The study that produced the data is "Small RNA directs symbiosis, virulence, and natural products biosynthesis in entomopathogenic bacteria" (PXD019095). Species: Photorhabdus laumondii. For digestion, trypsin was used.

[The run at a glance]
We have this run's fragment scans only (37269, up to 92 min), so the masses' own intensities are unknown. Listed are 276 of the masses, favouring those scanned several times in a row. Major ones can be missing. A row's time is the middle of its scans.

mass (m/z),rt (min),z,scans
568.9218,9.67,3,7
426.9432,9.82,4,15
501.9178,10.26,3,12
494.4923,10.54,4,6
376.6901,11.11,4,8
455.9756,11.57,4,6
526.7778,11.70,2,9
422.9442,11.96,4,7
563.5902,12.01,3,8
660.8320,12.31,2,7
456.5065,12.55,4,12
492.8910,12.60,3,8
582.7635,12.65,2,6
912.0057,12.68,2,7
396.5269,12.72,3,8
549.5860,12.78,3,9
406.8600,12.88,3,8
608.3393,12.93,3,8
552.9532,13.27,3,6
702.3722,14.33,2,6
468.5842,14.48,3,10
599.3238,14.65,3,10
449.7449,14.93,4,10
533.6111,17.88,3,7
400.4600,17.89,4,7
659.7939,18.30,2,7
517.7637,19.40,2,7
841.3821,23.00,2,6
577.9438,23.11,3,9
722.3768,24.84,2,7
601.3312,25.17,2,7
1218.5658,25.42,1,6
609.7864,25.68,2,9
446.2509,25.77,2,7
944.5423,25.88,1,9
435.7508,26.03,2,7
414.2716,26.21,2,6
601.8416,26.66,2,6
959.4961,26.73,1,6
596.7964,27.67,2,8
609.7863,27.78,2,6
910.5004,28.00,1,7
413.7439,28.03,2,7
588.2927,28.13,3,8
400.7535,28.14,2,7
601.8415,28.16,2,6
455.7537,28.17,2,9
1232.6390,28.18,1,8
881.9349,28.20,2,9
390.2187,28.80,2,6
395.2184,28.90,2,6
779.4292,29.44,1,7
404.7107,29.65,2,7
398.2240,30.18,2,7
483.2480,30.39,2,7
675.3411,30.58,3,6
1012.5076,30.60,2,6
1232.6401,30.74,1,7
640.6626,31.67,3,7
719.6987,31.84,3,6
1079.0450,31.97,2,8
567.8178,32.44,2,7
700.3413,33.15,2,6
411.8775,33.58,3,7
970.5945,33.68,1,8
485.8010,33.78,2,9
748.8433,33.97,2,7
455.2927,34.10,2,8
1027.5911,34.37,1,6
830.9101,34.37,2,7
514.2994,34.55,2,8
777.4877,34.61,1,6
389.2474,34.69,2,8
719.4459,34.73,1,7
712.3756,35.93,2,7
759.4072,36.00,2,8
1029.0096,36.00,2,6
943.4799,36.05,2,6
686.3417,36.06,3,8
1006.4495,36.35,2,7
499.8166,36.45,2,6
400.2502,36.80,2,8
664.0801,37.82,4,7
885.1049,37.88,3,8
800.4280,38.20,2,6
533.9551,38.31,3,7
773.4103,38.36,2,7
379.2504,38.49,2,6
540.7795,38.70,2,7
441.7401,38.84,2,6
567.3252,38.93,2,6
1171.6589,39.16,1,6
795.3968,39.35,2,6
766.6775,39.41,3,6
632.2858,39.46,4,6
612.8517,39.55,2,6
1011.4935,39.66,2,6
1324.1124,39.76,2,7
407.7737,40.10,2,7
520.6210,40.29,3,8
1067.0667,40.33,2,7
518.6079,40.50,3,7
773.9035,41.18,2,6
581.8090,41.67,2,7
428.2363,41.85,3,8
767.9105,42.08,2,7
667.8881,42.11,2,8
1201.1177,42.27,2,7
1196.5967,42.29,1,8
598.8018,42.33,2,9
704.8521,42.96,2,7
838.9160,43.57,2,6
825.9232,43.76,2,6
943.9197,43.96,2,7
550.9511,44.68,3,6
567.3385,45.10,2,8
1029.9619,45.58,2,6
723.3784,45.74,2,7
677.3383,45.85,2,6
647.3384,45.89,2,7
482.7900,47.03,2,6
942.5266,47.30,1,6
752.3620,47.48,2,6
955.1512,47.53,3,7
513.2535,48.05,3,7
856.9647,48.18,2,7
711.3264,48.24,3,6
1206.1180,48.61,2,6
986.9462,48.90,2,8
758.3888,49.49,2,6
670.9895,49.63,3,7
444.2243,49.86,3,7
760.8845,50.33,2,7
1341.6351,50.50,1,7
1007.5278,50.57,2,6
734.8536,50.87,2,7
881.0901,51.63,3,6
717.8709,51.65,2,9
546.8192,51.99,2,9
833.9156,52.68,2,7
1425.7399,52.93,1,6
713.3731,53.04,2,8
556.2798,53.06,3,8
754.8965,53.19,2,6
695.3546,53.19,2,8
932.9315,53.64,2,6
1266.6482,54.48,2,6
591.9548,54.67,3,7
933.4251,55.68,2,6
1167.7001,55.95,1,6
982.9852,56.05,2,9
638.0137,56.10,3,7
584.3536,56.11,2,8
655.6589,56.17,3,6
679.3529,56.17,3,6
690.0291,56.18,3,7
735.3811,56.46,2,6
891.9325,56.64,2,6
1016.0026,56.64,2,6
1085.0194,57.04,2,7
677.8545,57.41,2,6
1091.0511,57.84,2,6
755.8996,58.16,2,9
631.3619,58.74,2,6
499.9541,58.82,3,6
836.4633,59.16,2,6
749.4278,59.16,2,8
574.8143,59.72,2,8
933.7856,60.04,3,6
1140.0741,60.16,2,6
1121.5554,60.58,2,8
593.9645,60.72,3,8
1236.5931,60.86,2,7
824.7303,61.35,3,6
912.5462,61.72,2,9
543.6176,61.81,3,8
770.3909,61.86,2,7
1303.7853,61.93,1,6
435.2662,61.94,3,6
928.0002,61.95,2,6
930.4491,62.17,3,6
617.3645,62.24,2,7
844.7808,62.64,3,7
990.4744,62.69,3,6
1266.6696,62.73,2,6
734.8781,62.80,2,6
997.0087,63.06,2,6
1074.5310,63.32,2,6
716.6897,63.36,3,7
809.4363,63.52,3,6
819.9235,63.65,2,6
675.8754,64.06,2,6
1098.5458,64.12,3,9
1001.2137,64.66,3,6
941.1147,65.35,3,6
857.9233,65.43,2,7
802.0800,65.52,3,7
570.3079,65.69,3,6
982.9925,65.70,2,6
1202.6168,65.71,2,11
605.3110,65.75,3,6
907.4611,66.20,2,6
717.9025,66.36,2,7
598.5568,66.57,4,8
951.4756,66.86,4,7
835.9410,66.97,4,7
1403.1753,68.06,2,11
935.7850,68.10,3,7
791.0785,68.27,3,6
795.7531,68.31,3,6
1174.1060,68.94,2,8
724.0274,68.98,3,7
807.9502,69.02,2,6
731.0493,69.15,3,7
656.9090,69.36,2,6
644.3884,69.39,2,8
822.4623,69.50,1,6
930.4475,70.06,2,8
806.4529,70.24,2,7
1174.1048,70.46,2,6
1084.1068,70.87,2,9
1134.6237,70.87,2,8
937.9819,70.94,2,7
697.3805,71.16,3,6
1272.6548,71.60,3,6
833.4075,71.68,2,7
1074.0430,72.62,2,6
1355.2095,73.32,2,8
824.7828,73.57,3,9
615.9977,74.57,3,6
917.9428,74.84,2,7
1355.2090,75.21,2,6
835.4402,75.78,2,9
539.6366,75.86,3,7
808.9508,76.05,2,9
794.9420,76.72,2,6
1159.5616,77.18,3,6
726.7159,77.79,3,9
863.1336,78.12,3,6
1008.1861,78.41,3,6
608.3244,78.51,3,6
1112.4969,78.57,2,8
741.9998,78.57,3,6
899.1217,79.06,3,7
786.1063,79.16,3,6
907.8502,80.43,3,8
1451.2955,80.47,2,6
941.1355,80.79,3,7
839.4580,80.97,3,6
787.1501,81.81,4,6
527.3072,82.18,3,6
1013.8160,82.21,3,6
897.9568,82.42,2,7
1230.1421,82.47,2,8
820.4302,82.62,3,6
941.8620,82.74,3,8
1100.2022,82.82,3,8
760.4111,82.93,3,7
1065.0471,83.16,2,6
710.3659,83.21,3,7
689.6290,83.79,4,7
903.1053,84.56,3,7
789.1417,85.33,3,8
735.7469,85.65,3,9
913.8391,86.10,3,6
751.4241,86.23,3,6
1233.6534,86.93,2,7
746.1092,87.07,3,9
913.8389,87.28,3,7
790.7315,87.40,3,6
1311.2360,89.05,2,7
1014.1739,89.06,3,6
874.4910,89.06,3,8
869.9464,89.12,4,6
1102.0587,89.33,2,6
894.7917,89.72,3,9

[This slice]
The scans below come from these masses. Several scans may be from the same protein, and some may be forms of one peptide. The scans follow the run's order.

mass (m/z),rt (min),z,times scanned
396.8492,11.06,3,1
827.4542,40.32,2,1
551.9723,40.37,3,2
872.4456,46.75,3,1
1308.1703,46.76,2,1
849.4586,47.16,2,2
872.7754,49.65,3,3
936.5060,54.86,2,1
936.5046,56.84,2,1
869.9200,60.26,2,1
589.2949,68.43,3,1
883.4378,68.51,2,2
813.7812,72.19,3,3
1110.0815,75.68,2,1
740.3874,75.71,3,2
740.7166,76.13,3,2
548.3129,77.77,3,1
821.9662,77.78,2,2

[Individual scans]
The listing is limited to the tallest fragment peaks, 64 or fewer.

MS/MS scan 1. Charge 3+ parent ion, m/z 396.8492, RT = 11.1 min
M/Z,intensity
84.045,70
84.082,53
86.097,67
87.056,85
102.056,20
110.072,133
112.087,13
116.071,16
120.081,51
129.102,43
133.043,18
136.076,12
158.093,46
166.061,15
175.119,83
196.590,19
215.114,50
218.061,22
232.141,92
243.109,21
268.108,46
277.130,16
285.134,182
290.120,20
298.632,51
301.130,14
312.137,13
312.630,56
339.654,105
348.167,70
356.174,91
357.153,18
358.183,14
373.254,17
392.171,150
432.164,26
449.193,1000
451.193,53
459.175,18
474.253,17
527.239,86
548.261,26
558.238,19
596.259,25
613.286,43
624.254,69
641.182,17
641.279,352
Putative peptide: FHAGNNVGC(cam)GR
Match probability: 99%
Protein: Large ribosomal subunit protein bL27 (rpmA, Q7MYX5)
Ion assignments: 175.119 (y1), 232.141 (y2), 392.171 (y3), 196.590 (y3 2+), 449.193 (y4), 548.261 (y5), 285.134 (b2), 356.174 (b3), 527.239 (b5), 641.279 (b6), 158.093 (y1-NH3), 215.114 (y2-NH3), 432.164 (y4-NH3), 624.254 (b6-NH3), 312.137 (b6-H2O 2+), 312.630 (b6-NH3 2+), 613.286 (a6), 218.061 (GC(cam) internal), 243.109 (AGN internal), 357.153 (AGNN internal), 87.056 (imm(N)), 110.072 (imm(H)), 112.087 (imm(R-NH3)), 120.081 (imm(F)), 133.043 (imm(C(cam)))

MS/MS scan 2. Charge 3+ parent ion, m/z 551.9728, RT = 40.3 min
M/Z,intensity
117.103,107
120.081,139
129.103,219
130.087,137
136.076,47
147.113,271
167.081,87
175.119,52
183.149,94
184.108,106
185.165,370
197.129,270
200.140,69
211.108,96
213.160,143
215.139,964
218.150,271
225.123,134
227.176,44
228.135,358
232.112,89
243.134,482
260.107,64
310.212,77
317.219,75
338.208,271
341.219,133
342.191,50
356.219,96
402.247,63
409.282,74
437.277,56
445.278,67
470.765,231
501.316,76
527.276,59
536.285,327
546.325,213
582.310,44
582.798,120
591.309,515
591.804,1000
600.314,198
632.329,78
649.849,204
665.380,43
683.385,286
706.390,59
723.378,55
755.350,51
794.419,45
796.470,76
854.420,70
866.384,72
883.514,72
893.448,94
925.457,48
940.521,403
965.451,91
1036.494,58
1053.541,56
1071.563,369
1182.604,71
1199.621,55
Putative peptide: ELLVQMGSLHTQVAK
Match probability: 99%
Protein: Aspartate-semialdehyde dehydrogenase (asd, A0A6L9JM87)
Ion assignments: 147.113 (y1), 218.150 (y2), 317.219 (y3), 445.278 (y4), 546.325 (y5), 683.385 (y6), 796.470 (y7), 940.521 (y9), 470.765 (y9 2+), 1071.563 (y10), 536.285 (y10 2+), 1199.621 (y11), 600.314 (y11 2+), 649.849 (y12 2+), 706.390 (y13 2+), 243.134 (b2), 356.219 (b3), 129.103 (y1-H2O), 130.087 (y1-NH3), 200.140 (y2-H2O), 665.380 (y6-H2O), 527.276 (y10-H2O 2+), 1182.604 (y11-NH3), 591.309 (y11-H2O 2+), 591.804 (y11-NH3 2+), 225.123 (b2-H2O), 338.208 (b3-H2O), 437.277 (b4-H2O), 215.139 (a2), 185.165 (LV-CO internal), 213.160 (LV internal), 227.176 (LL internal), 228.135 (VQ internal), 232.112 (QM-CO internal), 260.107 (QM internal), 341.219 (LVQ internal)

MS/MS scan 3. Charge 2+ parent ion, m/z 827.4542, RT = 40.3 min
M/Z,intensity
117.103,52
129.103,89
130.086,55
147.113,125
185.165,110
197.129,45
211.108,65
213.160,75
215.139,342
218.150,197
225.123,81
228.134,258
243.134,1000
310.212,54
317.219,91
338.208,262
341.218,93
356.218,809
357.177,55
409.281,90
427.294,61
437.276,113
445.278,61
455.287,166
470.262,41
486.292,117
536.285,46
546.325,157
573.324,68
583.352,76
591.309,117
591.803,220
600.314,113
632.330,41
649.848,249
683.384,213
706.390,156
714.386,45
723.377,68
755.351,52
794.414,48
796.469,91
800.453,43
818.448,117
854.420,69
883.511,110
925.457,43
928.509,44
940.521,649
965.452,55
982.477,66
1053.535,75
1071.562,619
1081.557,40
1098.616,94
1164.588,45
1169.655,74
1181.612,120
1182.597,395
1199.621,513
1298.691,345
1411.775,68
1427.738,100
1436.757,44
The same neutral mass as scan 2, in a different charge state and at about the same time. Shared peaks include scan 2's y7, y9, y10, y10 2+, y11, y11 2+, y12 2+ and y13 2+.
Putative peptide: ELLVQMGSLHTQVAK
Match probability: 99%
Protein: Aspartate-semialdehyde dehydrogenase (asd, A0A6L9JM87)
Ion assignments: 147.113 (y1), 218.150 (y2), 317.219 (y3), 445.278 (y4), 546.325 (y5), 683.384 (y6), 796.469 (y7), 940.521 (y9), 1071.562 (y10), 536.285 (y10 2+), 1199.621 (y11), 600.314 (y11 2+), 1298.691 (y12), 649.848 (y12 2+), 1411.775 (y13), 706.390 (y13 2+), 243.134 (b2), 356.218 (b3), 455.287 (b4), 714.386 (b6), 1436.757 (b13), 129.103 (y1-H2O), 130.086 (y1-NH3), 1181.612 (y11-H2O), 1182.597 (y11-NH3), 591.309 (y11-H2O 2+), 591.803 (y11-NH3 2+), 225.123 (b2-H2O), 338.208 (b3-H2O), 437.276 (b4-H2O), 215.139 (a2), 427.294 (a4), 818.448 (precursor-H2O 2+), 185.165 (LV-CO internal), 213.160 (LV internal), 341.218 (LVQ internal)
Probable co-eluting peptide: VQEEAGLQNLSPELK [z=2] - 228.134 (b2), 357.177 (b3), 486.292 (y4), 573.324 (y5), 800.453 (y7), 928.509 (y8), 1098.616 (y10), 1169.655 (y11), 1427.738 (y13)

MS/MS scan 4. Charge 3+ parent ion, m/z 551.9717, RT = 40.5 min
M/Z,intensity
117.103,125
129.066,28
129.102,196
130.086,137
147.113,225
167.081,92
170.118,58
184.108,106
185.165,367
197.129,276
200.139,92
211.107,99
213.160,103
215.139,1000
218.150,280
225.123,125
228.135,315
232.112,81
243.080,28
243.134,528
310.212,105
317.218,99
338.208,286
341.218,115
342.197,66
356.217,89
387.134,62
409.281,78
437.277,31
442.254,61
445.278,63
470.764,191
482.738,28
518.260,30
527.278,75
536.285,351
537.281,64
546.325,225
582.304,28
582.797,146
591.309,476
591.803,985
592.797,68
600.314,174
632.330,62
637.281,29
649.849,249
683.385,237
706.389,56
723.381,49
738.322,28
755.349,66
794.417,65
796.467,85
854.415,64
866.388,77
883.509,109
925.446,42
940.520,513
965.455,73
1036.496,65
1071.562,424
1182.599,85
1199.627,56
The same neutral mass as scan 3, at another charge and at about the same time. The peaks in common include scan 3's y7, y9, y10, y10 2+, y11, y11 2+, y12 2+ and y13 2+.
Putative peptide: ELLVQMGSLHTQVAK
Match probability: 99%
Protein: Aspartate-semialdehyde dehydrogenase (asd, A0A6L9JM87)
Ion assignments: 147.113 (y1), 218.150 (y2), 317.218 (y3), 445.278 (y4), 546.325 (y5), 683.385 (y6), 342.197 (y6 2+), 796.467 (y7), 442.254 (y8 2+), 940.520 (y9), 470.764 (y9 2+), 1071.562 (y10), 536.285 (y10 2+), 1199.627 (y11), 600.314 (y11 2+), 649.849 (y12 2+), 706.389 (y13 2+), 243.134 (b2), 356.217 (b3), 129.102 (y1-H2O), 130.086 (y1-NH3), 200.139 (y2-H2O), 527.278 (y10-H2O 2+), 1182.599 (y11-NH3), 591.309 (y11-H2O 2+), 591.803 (y11-NH3 2+), 225.123 (b2-H2O), 338.208 (b3-H2O), 437.277 (b4-H2O), 215.139 (a2), 185.165 (LV-CO internal), 213.160 (LV internal), 228.135 (VQ internal), 341.218 (LVQ internal)

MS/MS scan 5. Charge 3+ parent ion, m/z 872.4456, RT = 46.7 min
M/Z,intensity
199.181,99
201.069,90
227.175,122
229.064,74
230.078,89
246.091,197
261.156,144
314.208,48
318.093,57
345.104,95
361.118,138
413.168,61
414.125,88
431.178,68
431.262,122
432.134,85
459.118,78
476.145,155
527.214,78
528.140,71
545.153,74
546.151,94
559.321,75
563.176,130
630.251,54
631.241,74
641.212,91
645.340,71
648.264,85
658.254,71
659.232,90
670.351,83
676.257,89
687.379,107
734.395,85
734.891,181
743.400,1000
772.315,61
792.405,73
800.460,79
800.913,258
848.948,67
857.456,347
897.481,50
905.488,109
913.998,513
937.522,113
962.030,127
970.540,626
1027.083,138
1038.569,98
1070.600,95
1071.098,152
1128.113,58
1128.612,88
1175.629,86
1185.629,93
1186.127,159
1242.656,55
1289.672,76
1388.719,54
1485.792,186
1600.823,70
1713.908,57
Putative peptide: MNDDSIIILDPVNHTHIQQGLNK
Match probability: 99%
Protein: Aspartate-semialdehyde dehydrogenase (asd, A0A6L9JM87)
Ion assignments: 261.156 (y2), 431.262 (y4), 559.321 (y5), 687.379 (y6), 800.460 (y7), 937.522 (y8), 1038.569 (y9), 1175.629 (y10), 1289.672 (y11), 645.340 (y11 2+), 1485.792 (y13), 743.400 (y13 2+), 1600.823 (y14), 800.913 (y14 2+), 1713.908 (y15), 857.456 (y15 2+), 913.998 (y16 2+), 970.540 (y17 2+), 1027.083 (y18 2+), 1070.600 (y19 2+), 1128.113 (y20 2+), 1185.629 (y21 2+), 1242.656 (y22 2+), 246.091 (b2), 361.118 (b3), 476.145 (b4), 563.176 (b5), 676.257 (b6), 670.351 (y6-NH3), 734.395 (y13-H2O 2+), 734.891 (y13-NH3 2+), 792.405 (y14-NH3 2+), 848.948 (y15-NH3 2+), 905.488 (y16-NH3 2+), 962.030 (y17-NH3 2+), 229.064 (b2-NH3), 459.118 (b4-NH3), 546.151 (b5-NH3), 658.254 (b6-H2O), 659.232 (b6-NH3), 772.315 (b7-NH3), 648.264 (a6), 199.181 (II-CO internal), 227.175 (II internal), 230.078 (ND internal), 314.208 (SII internal), 318.093 (DDS internal), 345.104 (NDD internal), 431.178 (DDSI internal), 432.134 (NDDS internal), 1071.098 (y19 2+ M+1), 1128.612 (y20 2+ M+1), 1186.127 (y21 2+ M+1)

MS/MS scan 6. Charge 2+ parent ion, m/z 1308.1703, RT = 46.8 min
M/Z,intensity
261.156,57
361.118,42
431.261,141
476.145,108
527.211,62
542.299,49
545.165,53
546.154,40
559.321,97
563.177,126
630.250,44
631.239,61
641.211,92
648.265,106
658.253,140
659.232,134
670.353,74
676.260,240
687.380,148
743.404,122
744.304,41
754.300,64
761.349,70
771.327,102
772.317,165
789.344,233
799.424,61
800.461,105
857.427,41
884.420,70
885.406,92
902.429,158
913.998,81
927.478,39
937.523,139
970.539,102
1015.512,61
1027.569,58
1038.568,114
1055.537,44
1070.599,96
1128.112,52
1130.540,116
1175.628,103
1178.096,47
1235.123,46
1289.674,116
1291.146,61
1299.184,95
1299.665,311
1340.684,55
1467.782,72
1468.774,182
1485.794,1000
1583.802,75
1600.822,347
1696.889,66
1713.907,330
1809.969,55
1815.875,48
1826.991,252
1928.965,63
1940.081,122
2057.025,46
The same neutral mass as scan 5, at another charge and at about the same time. Recurring here: scan 5's y13, y13 2+, y14, y15, y16 2+, y17 2+, y19 2+ and y20 2+.
Putative peptide: MNDDSIIILDPVNHTHIQQGLNK
Match probability: 99%
Protein: Aspartate-semialdehyde dehydrogenase (asd, A0A6L9JM87)
Ion assignments: 261.156 (y2), 431.261 (y4), 559.321 (y5), 687.380 (y6), 800.461 (y7), 937.523 (y8), 1038.568 (y9), 1175.628 (y10), 1289.674 (y11), 1485.794 (y13), 743.404 (y13 2+), 1600.822 (y14), 1713.907 (y15), 1826.991 (y16), 913.998 (y16 2+), 1940.081 (y17), 970.539 (y17 2+), 1070.599 (y19 2+), 1128.112 (y20 2+), 361.118 (b3), 476.145 (b4), 563.177 (b5), 676.260 (b6), 789.344 (b7), 902.429 (b8), 1015.512 (b9), 1130.540 (b10), 1815.875 (b16), 1928.965 (b17), 2057.025 (b18), 1178.096 (b21 2+), 1235.123 (b22 2+), 542.299 (y5-NH3), 670.353 (y6-NH3), 1467.782 (y13-H2O), 1468.774 (y13-NH3), 1583.802 (y14-NH3), 1696.889 (y15-NH3), 1809.969 (y16-NH3), 545.165 (b5-H2O), 546.154 (b5-NH3), 658.253 (b6-H2O), 659.232 (b6-NH3), 772.317 (b7-NH3), 884.420 (b8-H2O), 885.406 (b8-NH3), 648.265 (a6), 761.349 (a7), 1299.665 (precursor-NH3 2+)

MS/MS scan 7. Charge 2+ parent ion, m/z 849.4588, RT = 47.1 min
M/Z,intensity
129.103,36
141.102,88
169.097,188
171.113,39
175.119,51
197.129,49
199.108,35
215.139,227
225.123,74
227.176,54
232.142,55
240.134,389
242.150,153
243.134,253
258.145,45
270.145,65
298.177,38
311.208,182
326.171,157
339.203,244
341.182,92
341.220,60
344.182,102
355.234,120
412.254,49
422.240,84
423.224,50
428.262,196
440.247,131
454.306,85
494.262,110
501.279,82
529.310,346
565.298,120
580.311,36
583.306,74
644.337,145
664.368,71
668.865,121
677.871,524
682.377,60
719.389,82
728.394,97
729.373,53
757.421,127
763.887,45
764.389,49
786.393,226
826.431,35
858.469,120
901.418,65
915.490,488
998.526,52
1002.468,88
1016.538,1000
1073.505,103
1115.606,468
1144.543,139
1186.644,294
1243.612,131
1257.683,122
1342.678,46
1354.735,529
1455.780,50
Putative peptide: ELTPAAVTGTLDTPVGR
Match probability: 99%
Protein: Aspartate-semialdehyde dehydrogenase (asd, A0A6L9JM87)
Ion assignments: 175.119 (y1), 232.142 (y2), 428.262 (y4), 529.310 (y5), 644.337 (y6), 757.421 (y7), 858.469 (y8), 915.490 (y9), 1016.538 (y10), 1115.606 (y11), 1186.644 (y12), 1257.683 (y13), 1354.735 (y14), 677.871 (y14 2+), 1455.780 (y15), 728.394 (y15 2+), 243.134 (b2), 344.182 (b3), 583.306 (b6), 682.377 (b7), 998.526 (y10-H2O), 668.865 (y14-H2O 2+), 719.389 (y15-H2O 2+), 225.123 (b2-H2O), 326.171 (b3-H2O), 423.224 (b4-H2O), 494.262 (b5-H2O), 565.298 (b6-H2O), 664.368 (b7-H2O), 215.139 (a2), 141.102 (PA-CO internal), 169.097 (PA internal), 171.113 (AV internal), 197.129 (PV internal), 199.108 (TP internal), 240.134 (PAA internal), 242.150 (AAV internal), 258.145 (VTG internal), 270.145 (TPA internal), 298.177 (TPV internal), 339.203 (PAAV internal), 341.182 (TPAA internal), 440.247 (PAAVT internal)

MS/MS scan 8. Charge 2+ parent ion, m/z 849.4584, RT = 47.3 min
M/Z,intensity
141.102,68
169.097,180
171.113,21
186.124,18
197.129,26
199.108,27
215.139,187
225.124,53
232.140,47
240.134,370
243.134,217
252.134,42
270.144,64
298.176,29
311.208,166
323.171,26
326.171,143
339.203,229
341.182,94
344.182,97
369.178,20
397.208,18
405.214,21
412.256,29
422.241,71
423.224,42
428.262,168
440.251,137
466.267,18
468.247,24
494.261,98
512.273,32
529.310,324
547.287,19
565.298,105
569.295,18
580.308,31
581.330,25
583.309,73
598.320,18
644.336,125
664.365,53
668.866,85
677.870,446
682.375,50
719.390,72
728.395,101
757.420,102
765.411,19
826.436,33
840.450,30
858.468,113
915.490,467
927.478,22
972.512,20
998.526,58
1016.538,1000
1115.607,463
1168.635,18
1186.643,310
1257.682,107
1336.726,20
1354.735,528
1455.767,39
Same precursor as scan 7 and at about the same time. Shared peaks include that scan's y9, y10, y11, y12, y13, y14, y14 2+ and y15 2+.
Putative peptide: ELTPAAVTGTLDTPVGR
Match probability: 99%
Protein: Aspartate-semialdehyde dehydrogenase (asd, A0A6L9JM87)
Ion assignments: 232.140 (y2), 428.262 (y4), 529.310 (y5), 644.336 (y6), 757.420 (y7), 858.468 (y8), 915.490 (y9), 1016.538 (y10), 1115.607 (y11), 1186.643 (y12), 1257.682 (y13), 1354.735 (y14), 677.870 (y14 2+), 728.395 (y15 2+), 243.134 (b2), 344.182 (b3), 512.273 (b5), 583.309 (b6), 682.375 (b7), 840.450 (b9), 998.526 (y10-H2O), 1168.635 (y12-H2O), 1336.726 (y14-H2O), 668.866 (y14-H2O 2+), 719.390 (y15-H2O 2+), 225.124 (b2-H2O), 326.171 (b3-H2O), 423.224 (b4-H2O), 494.261 (b5-H2O), 565.298 (b6-H2O), 664.365 (b7-H2O), 765.411 (b8-H2O), 215.139 (a2), 141.102 (PA-CO internal), 169.097 (PA internal), 171.113 (AV internal), 197.129 (PV internal), 199.108 (TP internal), 240.134 (PAA internal), 252.134 (TPA-H2O internal), 270.144 (TPA internal), 298.176 (TPV internal), 339.203 (PAAV internal), 341.182 (TPAA internal), 440.251 (PAAVT internal)

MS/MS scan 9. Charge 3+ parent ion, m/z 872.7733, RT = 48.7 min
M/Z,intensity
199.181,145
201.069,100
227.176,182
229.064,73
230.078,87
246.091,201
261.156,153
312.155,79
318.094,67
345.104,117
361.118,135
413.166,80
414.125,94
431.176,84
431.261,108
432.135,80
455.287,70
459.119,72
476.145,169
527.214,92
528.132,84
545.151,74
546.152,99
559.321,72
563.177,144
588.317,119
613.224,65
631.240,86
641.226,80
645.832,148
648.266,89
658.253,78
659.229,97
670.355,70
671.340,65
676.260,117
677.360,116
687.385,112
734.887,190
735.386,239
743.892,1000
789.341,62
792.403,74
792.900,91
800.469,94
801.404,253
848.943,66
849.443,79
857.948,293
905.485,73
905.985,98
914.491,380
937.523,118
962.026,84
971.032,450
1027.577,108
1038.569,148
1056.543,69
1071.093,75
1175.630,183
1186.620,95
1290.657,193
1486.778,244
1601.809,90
Relative to scan 6, the neutral mass is about 0.97 Da heavier. The peaks in common include that scan's y2, y4, y5, y6, y7, y8, y9 and y10. Shifted by that mass, divided by the ion's charge: scan 6's y11 to 1290.657, y13 to 1486.778, y13 2+ to 743.892, y14 to 1601.809, y16 2+ to 914.491.
Putative peptide: MNDDSIIILDPVN(deam)HTHIQQGLNK
Match probability: 99%
Protein: Aspartate-semialdehyde dehydrogenase (asd, A0A6L9JM87)
Ion assignments: 261.156 (y2), 431.261 (y4), 559.321 (y5), 687.385 (y6), 800.469 (y7), 937.523 (y8), 1038.569 (y9), 1175.630 (y10), 588.317 (y10 2+), 1290.657 (y11), 645.832 (y11 2+), 1486.778 (y13), 743.892 (y13 2+), 1601.809 (y14), 801.404 (y14 2+), 857.948 (y15 2+), 914.491 (y16 2+), 971.032 (y17 2+), 1027.577 (y18 2+), 1071.093 (y19 2+), 246.091 (b2), 361.118 (b3), 476.145 (b4), 563.177 (b5), 676.260 (b6), 789.341 (b7), 670.355 (y6-NH3), 734.887 (y13-H2O 2+), 735.386 (y13-NH3 2+), 792.403 (y14-H2O 2+), 792.900 (y14-NH3 2+), 848.943 (y15-H2O 2+), 849.443 (y15-NH3 2+), 905.485 (y16-H2O 2+), 905.985 (y16-NH3 2+), 962.026 (y17-H2O 2+), 229.064 (b2-NH3), 459.119 (b4-NH3), 546.152 (b5-NH3), 658.253 (b6-H2O), 659.229 (b6-NH3), 648.266 (a6), 199.181 (II-CO internal), 227.176 (II internal), 230.078 (ND internal), 312.155 (DPV internal), 318.094 (DDS internal), 345.104 (NDD internal), 431.176 (DDSI internal), 432.135 (NDDS internal), 455.287 (IILD internal)

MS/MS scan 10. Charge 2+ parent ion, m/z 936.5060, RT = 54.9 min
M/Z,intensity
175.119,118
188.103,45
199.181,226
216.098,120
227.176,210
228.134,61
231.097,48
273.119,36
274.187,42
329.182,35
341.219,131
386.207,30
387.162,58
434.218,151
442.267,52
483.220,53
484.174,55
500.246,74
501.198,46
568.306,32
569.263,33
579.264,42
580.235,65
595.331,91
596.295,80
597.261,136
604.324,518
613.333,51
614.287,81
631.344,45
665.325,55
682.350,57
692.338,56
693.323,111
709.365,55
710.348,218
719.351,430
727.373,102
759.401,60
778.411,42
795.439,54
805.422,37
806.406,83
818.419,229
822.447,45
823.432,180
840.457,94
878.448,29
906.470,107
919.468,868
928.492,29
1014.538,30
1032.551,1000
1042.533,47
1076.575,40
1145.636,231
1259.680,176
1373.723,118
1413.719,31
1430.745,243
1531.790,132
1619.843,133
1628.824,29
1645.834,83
Putative peptide: ILNTGNNIITVDGLC(cam)VR
Match probability: 99%
Protein: Aspartate-semialdehyde dehydrogenase (asd, A0A6L9JM87)
Ion assignments: 175.119 (y1), 274.187 (y2), 434.218 (y3), 604.324 (y5), 719.351 (y6), 818.419 (y7), 919.468 (y8), 1032.551 (y9), 1145.636 (y10), 1259.680 (y11), 1373.723 (y12), 1430.745 (y13), 1531.790 (y14), 1645.834 (y15), 227.176 (b2), 341.219 (b3), 442.267 (b4), 613.333 (b6), 727.373 (b7), 840.457 (b8), 1014.538 (y9-H2O), 1413.719 (y13-NH3), 709.365 (b7-H2O), 710.348 (b7-NH3), 822.447 (b8-H2O), 199.181 (a2), 188.103 (NT-CO internal), 216.098 (NT internal), 228.134 (LN internal), 273.119 (NTG internal), 329.182 (LNT internal), 386.207 (LNTG internal), 387.162 (NTGN internal)

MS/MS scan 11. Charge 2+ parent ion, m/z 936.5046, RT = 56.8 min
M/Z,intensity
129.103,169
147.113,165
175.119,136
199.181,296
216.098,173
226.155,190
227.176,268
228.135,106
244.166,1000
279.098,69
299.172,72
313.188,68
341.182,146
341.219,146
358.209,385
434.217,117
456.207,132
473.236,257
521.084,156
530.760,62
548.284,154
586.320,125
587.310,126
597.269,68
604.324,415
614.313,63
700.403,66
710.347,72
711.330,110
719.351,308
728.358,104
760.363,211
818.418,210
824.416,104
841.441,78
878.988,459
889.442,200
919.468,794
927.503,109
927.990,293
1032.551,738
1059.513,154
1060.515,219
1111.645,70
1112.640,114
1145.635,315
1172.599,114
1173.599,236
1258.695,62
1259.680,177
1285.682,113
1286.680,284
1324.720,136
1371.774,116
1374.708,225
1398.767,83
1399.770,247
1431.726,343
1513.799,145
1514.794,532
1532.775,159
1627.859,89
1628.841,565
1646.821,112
Same precursor as scan 10, but 2 min later. Shared peaks include that scan's y3, y5, y6, y7, y8, y9, y10 and y11.
Putative peptide: ILNTGNNIITVDGLC(cam)VR
Match probability: 99%
Protein: Aspartate-semialdehyde dehydrogenase (asd, A0A6L9JM87)
Ion assignments: 175.119 (y1), 434.217 (y3), 604.324 (y5), 719.351 (y6), 818.418 (y7), 919.468 (y8), 1032.551 (y9), 1145.635 (y10), 1259.680 (y11), 227.176 (b2), 341.219 (b3), 710.347 (b7-NH3), 199.181 (a2), 927.503 (precursor-H2O 2+), 927.990 (precursor-NH3 2+), 216.098 (NT internal), 228.135 (LN internal)
Probable co-eluting peptide: DYLRPDIGEILIDNPK [z=2] - 147.113 (y1), 244.166 (y2), 279.098 (b2), 358.209 (y3), 473.236 (y4), 548.284 (b4), 586.320 (y5), 760.363 (b6), 1059.513 (b9), 1111.645 (y10), 1172.599 (b10), 1285.682 (b11), 1398.767 (b12), 1513.799 (b13)

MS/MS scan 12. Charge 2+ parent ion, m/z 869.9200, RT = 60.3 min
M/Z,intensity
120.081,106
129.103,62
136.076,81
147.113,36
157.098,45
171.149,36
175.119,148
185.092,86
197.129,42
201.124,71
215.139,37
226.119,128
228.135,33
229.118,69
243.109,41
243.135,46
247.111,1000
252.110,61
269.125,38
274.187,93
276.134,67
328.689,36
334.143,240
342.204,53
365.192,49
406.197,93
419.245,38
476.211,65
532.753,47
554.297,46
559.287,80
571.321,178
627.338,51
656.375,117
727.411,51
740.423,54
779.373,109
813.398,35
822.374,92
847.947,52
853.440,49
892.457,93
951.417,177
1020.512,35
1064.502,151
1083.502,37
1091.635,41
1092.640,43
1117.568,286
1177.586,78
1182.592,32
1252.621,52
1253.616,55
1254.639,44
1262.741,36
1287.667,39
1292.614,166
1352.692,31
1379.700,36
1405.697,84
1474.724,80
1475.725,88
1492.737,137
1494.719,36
Putative peptide: unidentified

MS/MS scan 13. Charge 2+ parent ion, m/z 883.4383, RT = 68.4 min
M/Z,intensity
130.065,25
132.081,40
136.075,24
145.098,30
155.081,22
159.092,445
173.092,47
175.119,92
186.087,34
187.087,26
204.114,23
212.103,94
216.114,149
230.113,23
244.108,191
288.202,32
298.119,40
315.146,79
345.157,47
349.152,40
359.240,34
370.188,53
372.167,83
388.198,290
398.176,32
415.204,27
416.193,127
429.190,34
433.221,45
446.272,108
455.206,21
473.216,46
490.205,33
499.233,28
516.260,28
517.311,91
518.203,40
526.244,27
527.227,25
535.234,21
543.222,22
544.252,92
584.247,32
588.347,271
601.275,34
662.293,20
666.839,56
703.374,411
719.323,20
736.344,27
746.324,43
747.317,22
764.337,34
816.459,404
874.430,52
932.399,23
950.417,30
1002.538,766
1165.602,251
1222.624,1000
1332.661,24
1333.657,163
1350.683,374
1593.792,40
Putative peptide: ATGWQGYWIDAASALR
Match probability: 99%
Protein: Aspartate-semialdehyde dehydrogenase (asd, A0A6L9JM87)
Ion assignments: 175.119 (y1), 288.202 (y2), 359.240 (y3), 446.272 (y4), 517.311 (y5), 588.347 (y6), 703.374 (y7), 816.459 (y8), 1002.538 (y9), 1165.602 (y10), 1222.624 (y11), 1350.683 (y12), 1593.792 (y14), 173.092 (b2), 230.113 (b3), 416.193 (b4), 544.252 (b5), 601.275 (b6), 764.337 (b7), 950.417 (b8), 1332.661 (y12-H2O), 1333.657 (y12-NH3), 666.839 (y12-H2O 2+), 155.081 (b2-H2O), 212.103 (b3-H2O), 526.244 (b5-H2O), 527.227 (b5-NH3), 584.247 (b6-NH3), 746.324 (b7-H2O), 747.317 (b7-NH3), 932.399 (b8-H2O), 145.098 (a2), 388.198 (a4), 516.260 (a5), 736.344 (a7), 874.430 (precursor-H2O 2+), 186.087 (QG internal), 216.114 (GW-CO internal), 244.108 (GW internal), 315.146 (WQ internal), 345.157 (TGW internal), 349.152 (QGY internal), 372.167 (GWQ internal), 415.204 (WID internal), 429.190 (GWQG internal), 473.216 (TGWQ internal), 535.234 (WQGY internal), 136.075 (imm(Y)), 159.092 (imm(W))

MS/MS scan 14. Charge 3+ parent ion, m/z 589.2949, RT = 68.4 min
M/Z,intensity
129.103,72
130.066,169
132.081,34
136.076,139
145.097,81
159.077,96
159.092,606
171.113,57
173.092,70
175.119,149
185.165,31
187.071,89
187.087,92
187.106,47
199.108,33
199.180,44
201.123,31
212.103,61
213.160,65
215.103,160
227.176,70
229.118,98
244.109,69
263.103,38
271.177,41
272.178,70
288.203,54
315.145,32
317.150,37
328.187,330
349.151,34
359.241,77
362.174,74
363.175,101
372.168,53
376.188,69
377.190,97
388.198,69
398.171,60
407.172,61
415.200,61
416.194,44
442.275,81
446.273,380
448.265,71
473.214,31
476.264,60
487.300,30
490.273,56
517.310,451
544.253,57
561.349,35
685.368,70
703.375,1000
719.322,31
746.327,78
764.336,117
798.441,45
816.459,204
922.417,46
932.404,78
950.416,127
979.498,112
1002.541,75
Same neutral mass as scan 13, at another charge and at about the same time. Shared peaks include that scan's y1, y2, y3, y4, y5, y7, y8 and y9.
Putative peptide: ATGWQGYWIDAASALR
Match probability: 99%
Protein: Aspartate-semialdehyde dehydrogenase (asd, A0A6L9JM87)
Ion assignments: 175.119 (y1), 288.203 (y2), 359.241 (y3), 446.273 (y4), 517.310 (y5), 703.375 (y7), 816.459 (y8), 1002.541 (y9), 173.092 (b2), 416.194 (b4), 544.253 (b5), 764.336 (b7), 950.416 (b8), 271.177 (y2-NH3), 685.368 (y7-H2O), 798.441 (y8-H2O), 212.103 (b3-H2O), 746.327 (b7-H2O), 932.404 (b8-H2O), 145.097 (a2), 388.198 (a4), 922.417 (a8), 159.077 (TG internal), 187.071 (DA internal), 201.123 (ID-CO internal), 229.118 (ID internal), 244.109 (GW internal), 315.145 (WQ internal), 349.151 (QGY internal), 372.168 (GWQ internal), 407.172 (GYW internal), 415.200 (WID internal), 473.214 (TGWQ internal), 136.076 (imm(Y)), 159.092 (imm(W))

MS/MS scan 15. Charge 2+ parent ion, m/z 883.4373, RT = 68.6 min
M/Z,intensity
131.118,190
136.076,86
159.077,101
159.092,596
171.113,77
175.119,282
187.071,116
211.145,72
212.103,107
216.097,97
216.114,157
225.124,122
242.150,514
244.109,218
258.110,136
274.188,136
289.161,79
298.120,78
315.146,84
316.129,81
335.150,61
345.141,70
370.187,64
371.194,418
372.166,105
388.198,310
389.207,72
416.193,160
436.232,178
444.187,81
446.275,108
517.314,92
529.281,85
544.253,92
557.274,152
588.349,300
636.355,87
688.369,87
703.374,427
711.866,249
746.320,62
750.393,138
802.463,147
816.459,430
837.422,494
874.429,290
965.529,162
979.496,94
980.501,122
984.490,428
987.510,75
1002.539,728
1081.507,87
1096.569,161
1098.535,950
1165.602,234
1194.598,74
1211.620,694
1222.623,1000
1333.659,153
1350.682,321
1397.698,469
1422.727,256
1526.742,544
Same precursor as scan 13 and at about the same time. Recurring here: scan 13's y5, y6, y7, y8, y9, y10, y11 and y12.
Putative peptide: ATGWQGYWIDAASALR
Match probability: 99%
Protein: Aspartate-semialdehyde dehydrogenase (asd, A0A6L9JM87)
Ion assignments: 175.119 (y1), 446.275 (y4), 517.314 (y5), 588.349 (y6), 703.374 (y7), 816.459 (y8), 1002.539 (y9), 1165.602 (y10), 1222.623 (y11), 1350.682 (y12), 416.193 (b4), 544.253 (b5), 1333.659 (y12-NH3), 212.103 (b3-H2O), 746.320 (b7-H2O), 388.198 (a4), 874.429 (precursor-H2O 2+), 159.077 (TG internal), 187.071 (DA internal), 216.114 (GW-CO internal), 244.109 (GW internal), 258.110 (DAA internal), 315.146 (WQ internal), 345.141 (DAAS internal), 371.194 (IDAA internal), 372.166 (GWQ internal), 136.076 (imm(Y)), 159.092 (imm(W)), 389.207 (a4 M+1)

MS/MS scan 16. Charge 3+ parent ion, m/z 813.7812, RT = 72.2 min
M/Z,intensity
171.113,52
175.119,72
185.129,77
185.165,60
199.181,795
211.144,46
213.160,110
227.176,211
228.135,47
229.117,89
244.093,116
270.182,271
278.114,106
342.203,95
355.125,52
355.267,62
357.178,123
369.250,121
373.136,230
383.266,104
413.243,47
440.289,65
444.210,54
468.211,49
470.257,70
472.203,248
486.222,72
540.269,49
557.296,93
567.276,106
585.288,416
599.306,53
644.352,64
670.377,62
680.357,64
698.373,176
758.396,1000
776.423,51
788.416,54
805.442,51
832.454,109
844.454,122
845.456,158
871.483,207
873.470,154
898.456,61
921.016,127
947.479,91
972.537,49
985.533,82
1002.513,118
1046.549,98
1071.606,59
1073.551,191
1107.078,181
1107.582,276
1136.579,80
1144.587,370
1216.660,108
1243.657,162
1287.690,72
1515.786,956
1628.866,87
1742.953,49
Putative peptide: not identified

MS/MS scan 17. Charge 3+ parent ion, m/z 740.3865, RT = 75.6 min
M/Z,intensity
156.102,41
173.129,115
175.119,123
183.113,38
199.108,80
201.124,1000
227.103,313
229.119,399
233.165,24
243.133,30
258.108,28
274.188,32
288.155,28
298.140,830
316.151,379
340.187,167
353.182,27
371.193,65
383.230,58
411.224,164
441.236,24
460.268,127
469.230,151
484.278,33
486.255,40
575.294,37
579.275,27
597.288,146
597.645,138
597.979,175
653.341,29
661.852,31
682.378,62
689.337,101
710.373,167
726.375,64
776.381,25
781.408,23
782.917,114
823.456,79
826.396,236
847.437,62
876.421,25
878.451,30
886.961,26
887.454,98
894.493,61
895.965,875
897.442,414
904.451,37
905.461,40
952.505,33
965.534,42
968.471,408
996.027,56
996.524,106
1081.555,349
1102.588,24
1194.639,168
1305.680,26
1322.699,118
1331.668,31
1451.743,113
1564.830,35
Putative peptide: DISIPEIEQLLAAHNDWVR
Match probability: 99%
Protein: Aspartate-semialdehyde dehydrogenase (asd, A0A6L9JM87)
Ion assignments: 175.119 (y1), 274.188 (y2), 460.268 (y3), 575.294 (y4), 689.337 (y5), 826.396 (y6), 968.471 (y8), 1081.555 (y9), 1194.639 (y10), 661.852 (y11 2+), 1451.743 (y12), 726.375 (y12 2+), 1564.830 (y13), 782.917 (y13 2+), 847.437 (y14 2+), 895.965 (y15 2+), 952.505 (y16 2+), 996.027 (y17 2+), 229.119 (b2), 316.151 (b3), 653.341 (y11-NH3 2+), 886.961 (y15-H2O 2+), 887.454 (y15-NH3 2+), 298.140 (b3-H2O), 411.224 (b4-H2O), 201.124 (a2), 199.108 (PE-CO internal), 227.103 (PE internal), 243.133 (EI internal), 258.108 (EQ internal), 340.187 (IPE internal), 353.182 (IEQ-H2O internal), 371.193 (IEQ internal), 469.230 (PEIE internal), 484.278 (IEQL internal), 597.288 (PEIEQ internal), 710.373 (PEIEQL internal), 996.524 (y17 2+ M+1)

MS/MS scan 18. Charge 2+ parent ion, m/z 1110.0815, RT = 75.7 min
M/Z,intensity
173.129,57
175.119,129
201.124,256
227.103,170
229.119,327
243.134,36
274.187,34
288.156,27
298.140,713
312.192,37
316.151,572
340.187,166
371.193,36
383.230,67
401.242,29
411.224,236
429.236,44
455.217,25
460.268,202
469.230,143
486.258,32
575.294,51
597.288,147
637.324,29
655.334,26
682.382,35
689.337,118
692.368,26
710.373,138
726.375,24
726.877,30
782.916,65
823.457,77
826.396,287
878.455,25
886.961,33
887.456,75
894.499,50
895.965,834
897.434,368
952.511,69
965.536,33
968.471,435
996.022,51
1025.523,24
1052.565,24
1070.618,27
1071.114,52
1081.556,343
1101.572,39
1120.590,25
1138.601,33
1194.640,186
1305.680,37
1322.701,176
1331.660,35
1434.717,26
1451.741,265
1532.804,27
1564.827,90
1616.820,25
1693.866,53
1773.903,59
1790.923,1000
Same neutral mass as scan 17, in a different charge state and at about the same time. Shared peaks include that scan's y10, y12, y12 2+, y13, y13 2+, y15 2+, y16 2+ and y17 2+.
Putative peptide: DISIPEIEQLLAAHNDWVR
Match probability: 99%
Protein: Aspartate-semialdehyde dehydrogenase (asd, A0A6L9JM87)
Ion assignments: 175.119 (y1), 274.187 (y2), 460.268 (y3), 575.294 (y4), 689.337 (y5), 826.396 (y6), 968.471 (y8), 1081.556 (y9), 1194.640 (y10), 1451.741 (y12), 726.375 (y12 2+), 1564.827 (y13), 782.916 (y13 2+), 1693.866 (y14), 1790.923 (y15), 895.965 (y15 2+), 952.511 (y16 2+), 996.022 (y17 2+), 1052.565 (y18 2+), 229.119 (b2), 316.151 (b3), 429.236 (b4), 655.334 (b6), 1025.523 (b9), 1138.601 (b10), 1434.717 (y12-NH3), 1773.903 (y15-NH3), 886.961 (y15-H2O 2+), 887.456 (y15-NH3 2+), 298.140 (b3-H2O), 411.224 (b4-H2O), 637.324 (b6-H2O), 1120.590 (b10-H2O), 201.124 (a2), 288.156 (a3), 401.242 (a4), 1101.572 (precursor-NH3 2+), 227.103 (PE internal), 243.134 (EI internal), 340.187 (IPE internal), 371.193 (IEQ internal), 469.230 (PEIE internal), 597.288 (PEIEQ internal), 710.373 (PEIEQL internal), 726.877 (y12 2+ M+1)

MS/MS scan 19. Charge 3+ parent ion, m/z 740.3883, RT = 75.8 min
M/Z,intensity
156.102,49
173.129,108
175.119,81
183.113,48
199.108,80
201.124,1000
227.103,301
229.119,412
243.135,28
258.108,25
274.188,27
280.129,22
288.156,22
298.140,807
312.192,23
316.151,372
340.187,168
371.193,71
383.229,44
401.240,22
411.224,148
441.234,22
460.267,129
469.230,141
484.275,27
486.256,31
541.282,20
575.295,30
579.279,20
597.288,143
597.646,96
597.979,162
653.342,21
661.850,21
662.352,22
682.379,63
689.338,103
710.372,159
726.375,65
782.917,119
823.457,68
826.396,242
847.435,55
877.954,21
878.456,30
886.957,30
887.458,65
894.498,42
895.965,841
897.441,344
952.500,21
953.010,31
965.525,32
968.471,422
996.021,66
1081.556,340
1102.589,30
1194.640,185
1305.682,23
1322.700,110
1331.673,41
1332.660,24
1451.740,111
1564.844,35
Same neutral mass as scan 18, at another charge and at about the same time. Recurring here: that scan's y9, y10, y12, y12 2+, y13 2+, y15 2+, y16 2+ and y17 2+.
Putative peptide: DISIPEIEQLLAAHNDWVR
Match probability: 99%
Protein: Aspartate-semialdehyde dehydrogenase (asd, A0A6L9JM87)
Ion assignments: 175.119 (y1), 274.188 (y2), 460.267 (y3), 575.295 (y4), 689.338 (y5), 826.396 (y6), 968.471 (y8), 1081.556 (y9), 541.282 (y9 2+), 1194.640 (y10), 661.850 (y11 2+), 1451.740 (y12), 726.375 (y12 2+), 782.917 (y13 2+), 847.435 (y14 2+), 895.965 (y15 2+), 952.500 (y16 2+), 996.021 (y17 2+), 229.119 (b2), 316.151 (b3), 653.342 (y11-NH3 2+), 886.957 (y15-H2O 2+), 887.458 (y15-NH3 2+), 298.140 (b3-H2O), 411.224 (b4-H2O), 201.124 (a2), 199.108 (PE-CO internal), 227.103 (PE internal), 243.135 (EI internal), 258.108 (EQ internal), 340.187 (IPE internal), 371.193 (IEQ internal), 469.230 (PEIE internal), 484.275 (IEQL internal), 597.288 (PEIEQ internal), 710.372 (PEIEQL internal), 662.352 (y11 2+ M+1), 953.010 (y16 2+ M+1)

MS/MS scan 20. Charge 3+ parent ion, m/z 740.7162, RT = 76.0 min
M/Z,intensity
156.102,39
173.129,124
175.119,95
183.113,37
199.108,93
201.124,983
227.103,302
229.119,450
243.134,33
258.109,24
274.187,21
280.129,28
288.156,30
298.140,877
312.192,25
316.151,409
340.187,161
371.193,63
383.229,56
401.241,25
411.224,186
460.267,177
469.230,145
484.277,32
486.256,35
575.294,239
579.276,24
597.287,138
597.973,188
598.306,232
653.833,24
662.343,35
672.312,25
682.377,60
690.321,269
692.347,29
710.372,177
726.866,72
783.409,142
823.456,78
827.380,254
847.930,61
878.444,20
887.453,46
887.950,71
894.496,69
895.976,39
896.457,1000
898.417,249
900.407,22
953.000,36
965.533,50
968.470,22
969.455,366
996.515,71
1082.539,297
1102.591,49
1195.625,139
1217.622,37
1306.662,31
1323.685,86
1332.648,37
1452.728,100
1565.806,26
Compared with scan 18, the neutral mass is about 0.98 Da heavier. Shared peaks include that scan's b2, b3, y1, y2, y3 and y4. Shifted by that mass: scan 18's y5 to 690.321, y6 to 827.380, y8 to 969.455, y9 to 1082.539, y10 to 1195.625.
Putative peptide: DISIPEIEQLLAAHN(deam)DWVR
Match probability: 99%
Protein: Aspartate-semialdehyde dehydrogenase (asd, A0A6L9JM87)
Ion assignments: 175.119 (y1), 274.187 (y2), 460.267 (y3), 575.294 (y4), 690.321 (y5), 827.380 (y6), 898.417 (y7), 969.455 (y8), 1082.539 (y9), 1195.625 (y10), 1323.685 (y11), 662.343 (y11 2+), 1452.728 (y12), 726.866 (y12 2+), 1565.806 (y13), 783.409 (y13 2+), 847.930 (y14 2+), 896.457 (y15 2+), 953.000 (y16 2+), 996.515 (y17 2+), 229.119 (b2), 316.151 (b3), 672.312 (y5-H2O), 1306.662 (y11-NH3), 653.833 (y11-NH3 2+), 887.453 (y15-H2O 2+), 887.950 (y15-NH3 2+), 298.140 (b3-H2O), 411.224 (b4-H2O), 201.124 (a2), 199.108 (PE-CO internal), 227.103 (PE internal), 243.134 (EI internal), 258.109 (EQ internal), 340.187 (IPE internal), 371.193 (IEQ internal), 469.230 (PEIE internal), 484.277 (IEQL internal), 597.287 (PEIEQ internal), 710.372 (PEIEQL internal)

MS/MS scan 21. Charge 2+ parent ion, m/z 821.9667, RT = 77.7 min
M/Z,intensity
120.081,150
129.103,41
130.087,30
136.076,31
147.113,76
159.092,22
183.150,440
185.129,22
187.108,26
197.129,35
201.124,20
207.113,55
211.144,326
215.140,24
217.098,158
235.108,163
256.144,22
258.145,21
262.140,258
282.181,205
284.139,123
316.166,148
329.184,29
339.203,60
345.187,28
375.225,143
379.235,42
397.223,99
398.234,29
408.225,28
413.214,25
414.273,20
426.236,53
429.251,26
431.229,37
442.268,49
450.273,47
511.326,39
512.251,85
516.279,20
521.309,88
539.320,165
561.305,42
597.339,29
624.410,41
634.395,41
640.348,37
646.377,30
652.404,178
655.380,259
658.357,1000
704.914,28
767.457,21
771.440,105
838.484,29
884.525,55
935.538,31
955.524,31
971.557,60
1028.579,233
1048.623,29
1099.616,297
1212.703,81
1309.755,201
Putative peptide: FSVPLAGSLIPWIDK
Match probability: 99%
Protein: Aspartate-semialdehyde dehydrogenase (asd, A0A6L9JM87)
Ion assignments: 147.113 (y1), 262.140 (y2), 375.225 (y3), 561.305 (y4), 658.357 (y5), 771.440 (y6), 884.525 (y7), 971.557 (y8), 1028.579 (y9), 1099.616 (y10), 1212.703 (y11), 1309.755 (y12), 655.380 (y12 2+), 704.914 (y13 2+), 235.108 (b2), 431.229 (b4), 129.103 (y1-H2O), 130.087 (y1-NH3), 640.348 (y5-H2O), 646.377 (y12-H2O 2+), 217.098 (b2-H2O), 316.166 (b3-H2O), 597.339 (b6-H2O), 207.113 (a2), 183.150 (PL-CO internal), 185.129 (LA internal), 187.108 (SV internal), 197.129 (VP internal), 201.124 (SL internal), 211.144 (PL internal), 256.144 (PW-CO internal), 258.145 (GSL internal), 282.181 (PLA internal), 284.139 (PW internal), 329.184 (LAGS internal), 339.203 (PLAG internal), 397.223 (IPW internal), 426.236 (PLAGS internal), 512.251 (PWID internal), 539.320 (PLAGSL internal), 120.081 (imm(F)), 159.092 (imm(W))

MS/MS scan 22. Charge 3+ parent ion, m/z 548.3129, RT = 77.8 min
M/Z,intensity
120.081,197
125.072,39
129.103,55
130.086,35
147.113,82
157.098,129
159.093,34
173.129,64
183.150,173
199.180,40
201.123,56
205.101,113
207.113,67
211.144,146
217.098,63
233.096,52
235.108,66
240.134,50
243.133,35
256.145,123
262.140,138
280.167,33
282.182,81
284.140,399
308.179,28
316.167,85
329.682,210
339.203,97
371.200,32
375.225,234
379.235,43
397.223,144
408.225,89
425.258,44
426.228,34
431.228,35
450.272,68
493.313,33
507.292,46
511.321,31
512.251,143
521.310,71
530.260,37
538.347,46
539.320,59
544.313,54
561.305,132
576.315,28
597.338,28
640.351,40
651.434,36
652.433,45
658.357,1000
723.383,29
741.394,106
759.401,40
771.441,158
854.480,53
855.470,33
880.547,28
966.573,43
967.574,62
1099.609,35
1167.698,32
Same neutral mass as scan 21, in a different charge state and at about the same time. Shared peaks include scan 21's b4, y1, y2, y3, y4, y5, y6 and y10.
Putative peptide: FSVPLAGSLIPWIDK
Match probability: 99%
Protein: Aspartate-semialdehyde dehydrogenase (asd, A0A6L9JM87)
Ion assignments: 147.113 (y1), 262.140 (y2), 375.225 (y3), 561.305 (y4), 658.357 (y5), 329.682 (y5 2+), 771.441 (y6), 1099.609 (y10), 235.108 (b2), 431.228 (b4), 544.313 (b5), 759.401 (b8), 129.103 (y1-H2O), 130.086 (y1-NH3), 640.351 (y5-H2O), 217.098 (b2-H2O), 316.167 (b3-H2O), 597.338 (b6-H2O), 741.394 (b8-H2O), 854.480 (b9-H2O), 207.113 (a2), 173.129 (SL-CO internal), 183.150 (PL-CO internal), 201.123 (SL internal), 211.144 (PL internal), 256.145 (PW-CO internal), 282.182 (PLA internal), 284.140 (PW internal), 339.203 (PLAG internal), 397.223 (IPW internal), 512.251 (PWID internal), 539.320 (PLAGSL internal), 120.081 (imm(F)), 159.093 (imm(W)), 855.470 (b9-H2O M+1)

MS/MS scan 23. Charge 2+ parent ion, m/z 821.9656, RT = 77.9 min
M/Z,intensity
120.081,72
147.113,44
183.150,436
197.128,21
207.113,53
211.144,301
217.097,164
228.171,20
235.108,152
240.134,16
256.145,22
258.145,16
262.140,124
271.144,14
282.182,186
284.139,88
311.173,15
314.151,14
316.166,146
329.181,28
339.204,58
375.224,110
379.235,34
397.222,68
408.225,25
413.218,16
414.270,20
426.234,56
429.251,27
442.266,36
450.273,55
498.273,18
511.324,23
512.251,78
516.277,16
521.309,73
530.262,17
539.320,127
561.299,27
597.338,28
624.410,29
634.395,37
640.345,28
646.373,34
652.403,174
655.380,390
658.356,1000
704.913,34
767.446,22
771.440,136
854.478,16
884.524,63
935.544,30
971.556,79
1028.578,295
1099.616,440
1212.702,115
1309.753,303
The same neutral mass as scan 22, at another charge and at about the same time. Recurring here: that scan's b2, y1, y2, y3, y4, y5, y6 and y10.
Putative peptide: FSVPLAGSLIPWIDK
Match probability: 99%
Protein: Aspartate-semialdehyde dehydrogenase (asd, A0A6L9JM87)
Ion assignments: 147.113 (y1), 262.140 (y2), 375.224 (y3), 561.299 (y4), 658.356 (y5), 771.440 (y6), 884.524 (y7), 971.556 (y8), 1028.578 (y9), 1099.616 (y10), 1212.702 (y11), 1309.753 (y12), 655.380 (y12 2+), 704.913 (y13 2+), 235.108 (b2), 640.345 (y5-H2O), 646.373 (y12-H2O 2+), 217.097 (b2-H2O), 316.166 (b3-H2O), 413.218 (b4-H2O), 597.338 (b6-H2O), 854.478 (b9-H2O), 207.113 (a2), 183.150 (PL-CO internal), 197.128 (VP internal), 211.144 (PL internal), 240.134 (GSL-H2O internal), 256.145 (PW-CO internal), 258.145 (GSL internal), 282.182 (PLA internal), 284.139 (PW internal), 329.181 (LAGS internal), 339.204 (PLAG internal), 397.222 (IPW internal), 426.234 (PLAGS internal), 512.251 (PWID internal), 539.320 (PLAGSL internal), 120.081 (imm(F))

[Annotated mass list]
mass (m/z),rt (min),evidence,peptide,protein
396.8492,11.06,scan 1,FHAGNNVGC(cam)GR,rpmA
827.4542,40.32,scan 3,ELLVQMGSLHTQVAK,asd
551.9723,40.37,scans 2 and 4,ELLVQMGSLHTQVAK,asd
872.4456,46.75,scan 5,MNDDSIIILDPVNHTHIQQGLNK,asd
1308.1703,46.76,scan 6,MNDDSIIILDPVNHTHIQQGLNK,asd
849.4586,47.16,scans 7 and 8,ELTPAAVTGTLDTPVGR,asd
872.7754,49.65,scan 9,MNDDSIIILDPVN(deam)HTHIQQGLNK,asd
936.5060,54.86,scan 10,ILNTGNNIITVDGLC(cam)VR,asd
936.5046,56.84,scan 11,ILNTGNNIITVDGLC(cam)VR,asd
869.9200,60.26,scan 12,unknown,-
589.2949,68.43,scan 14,ATGWQGYWIDAASALR,asd
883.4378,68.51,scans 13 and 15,ATGWQGYWIDAASALR,asd
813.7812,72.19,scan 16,unknown,-
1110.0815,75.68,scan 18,DISIPEIEQLLAAHNDWVR,asd
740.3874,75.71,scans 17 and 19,DISIPEIEQLLAAHNDWVR,asd
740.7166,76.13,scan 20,DISIPEIEQLLAAHN(deam)DWVR,asd
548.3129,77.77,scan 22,FSVPLAGSLIPWIDK,asd
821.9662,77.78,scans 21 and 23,FSVPLAGSLIPWIDK,asd

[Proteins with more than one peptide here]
- Scans 2, 3, 4, 5, 6, 7, 8, 9, 10, 11, 13, 14, 15, 17, 18, 19, 20, 21, 22 and 23: 7 peptides of Aspartate-semialdehyde dehydrogenase (asd, A0A6L9JM87). These scans cover residues 87-125, 174-188, 218-232, 252-268, 286-304 and 316-332 of its 368 residues.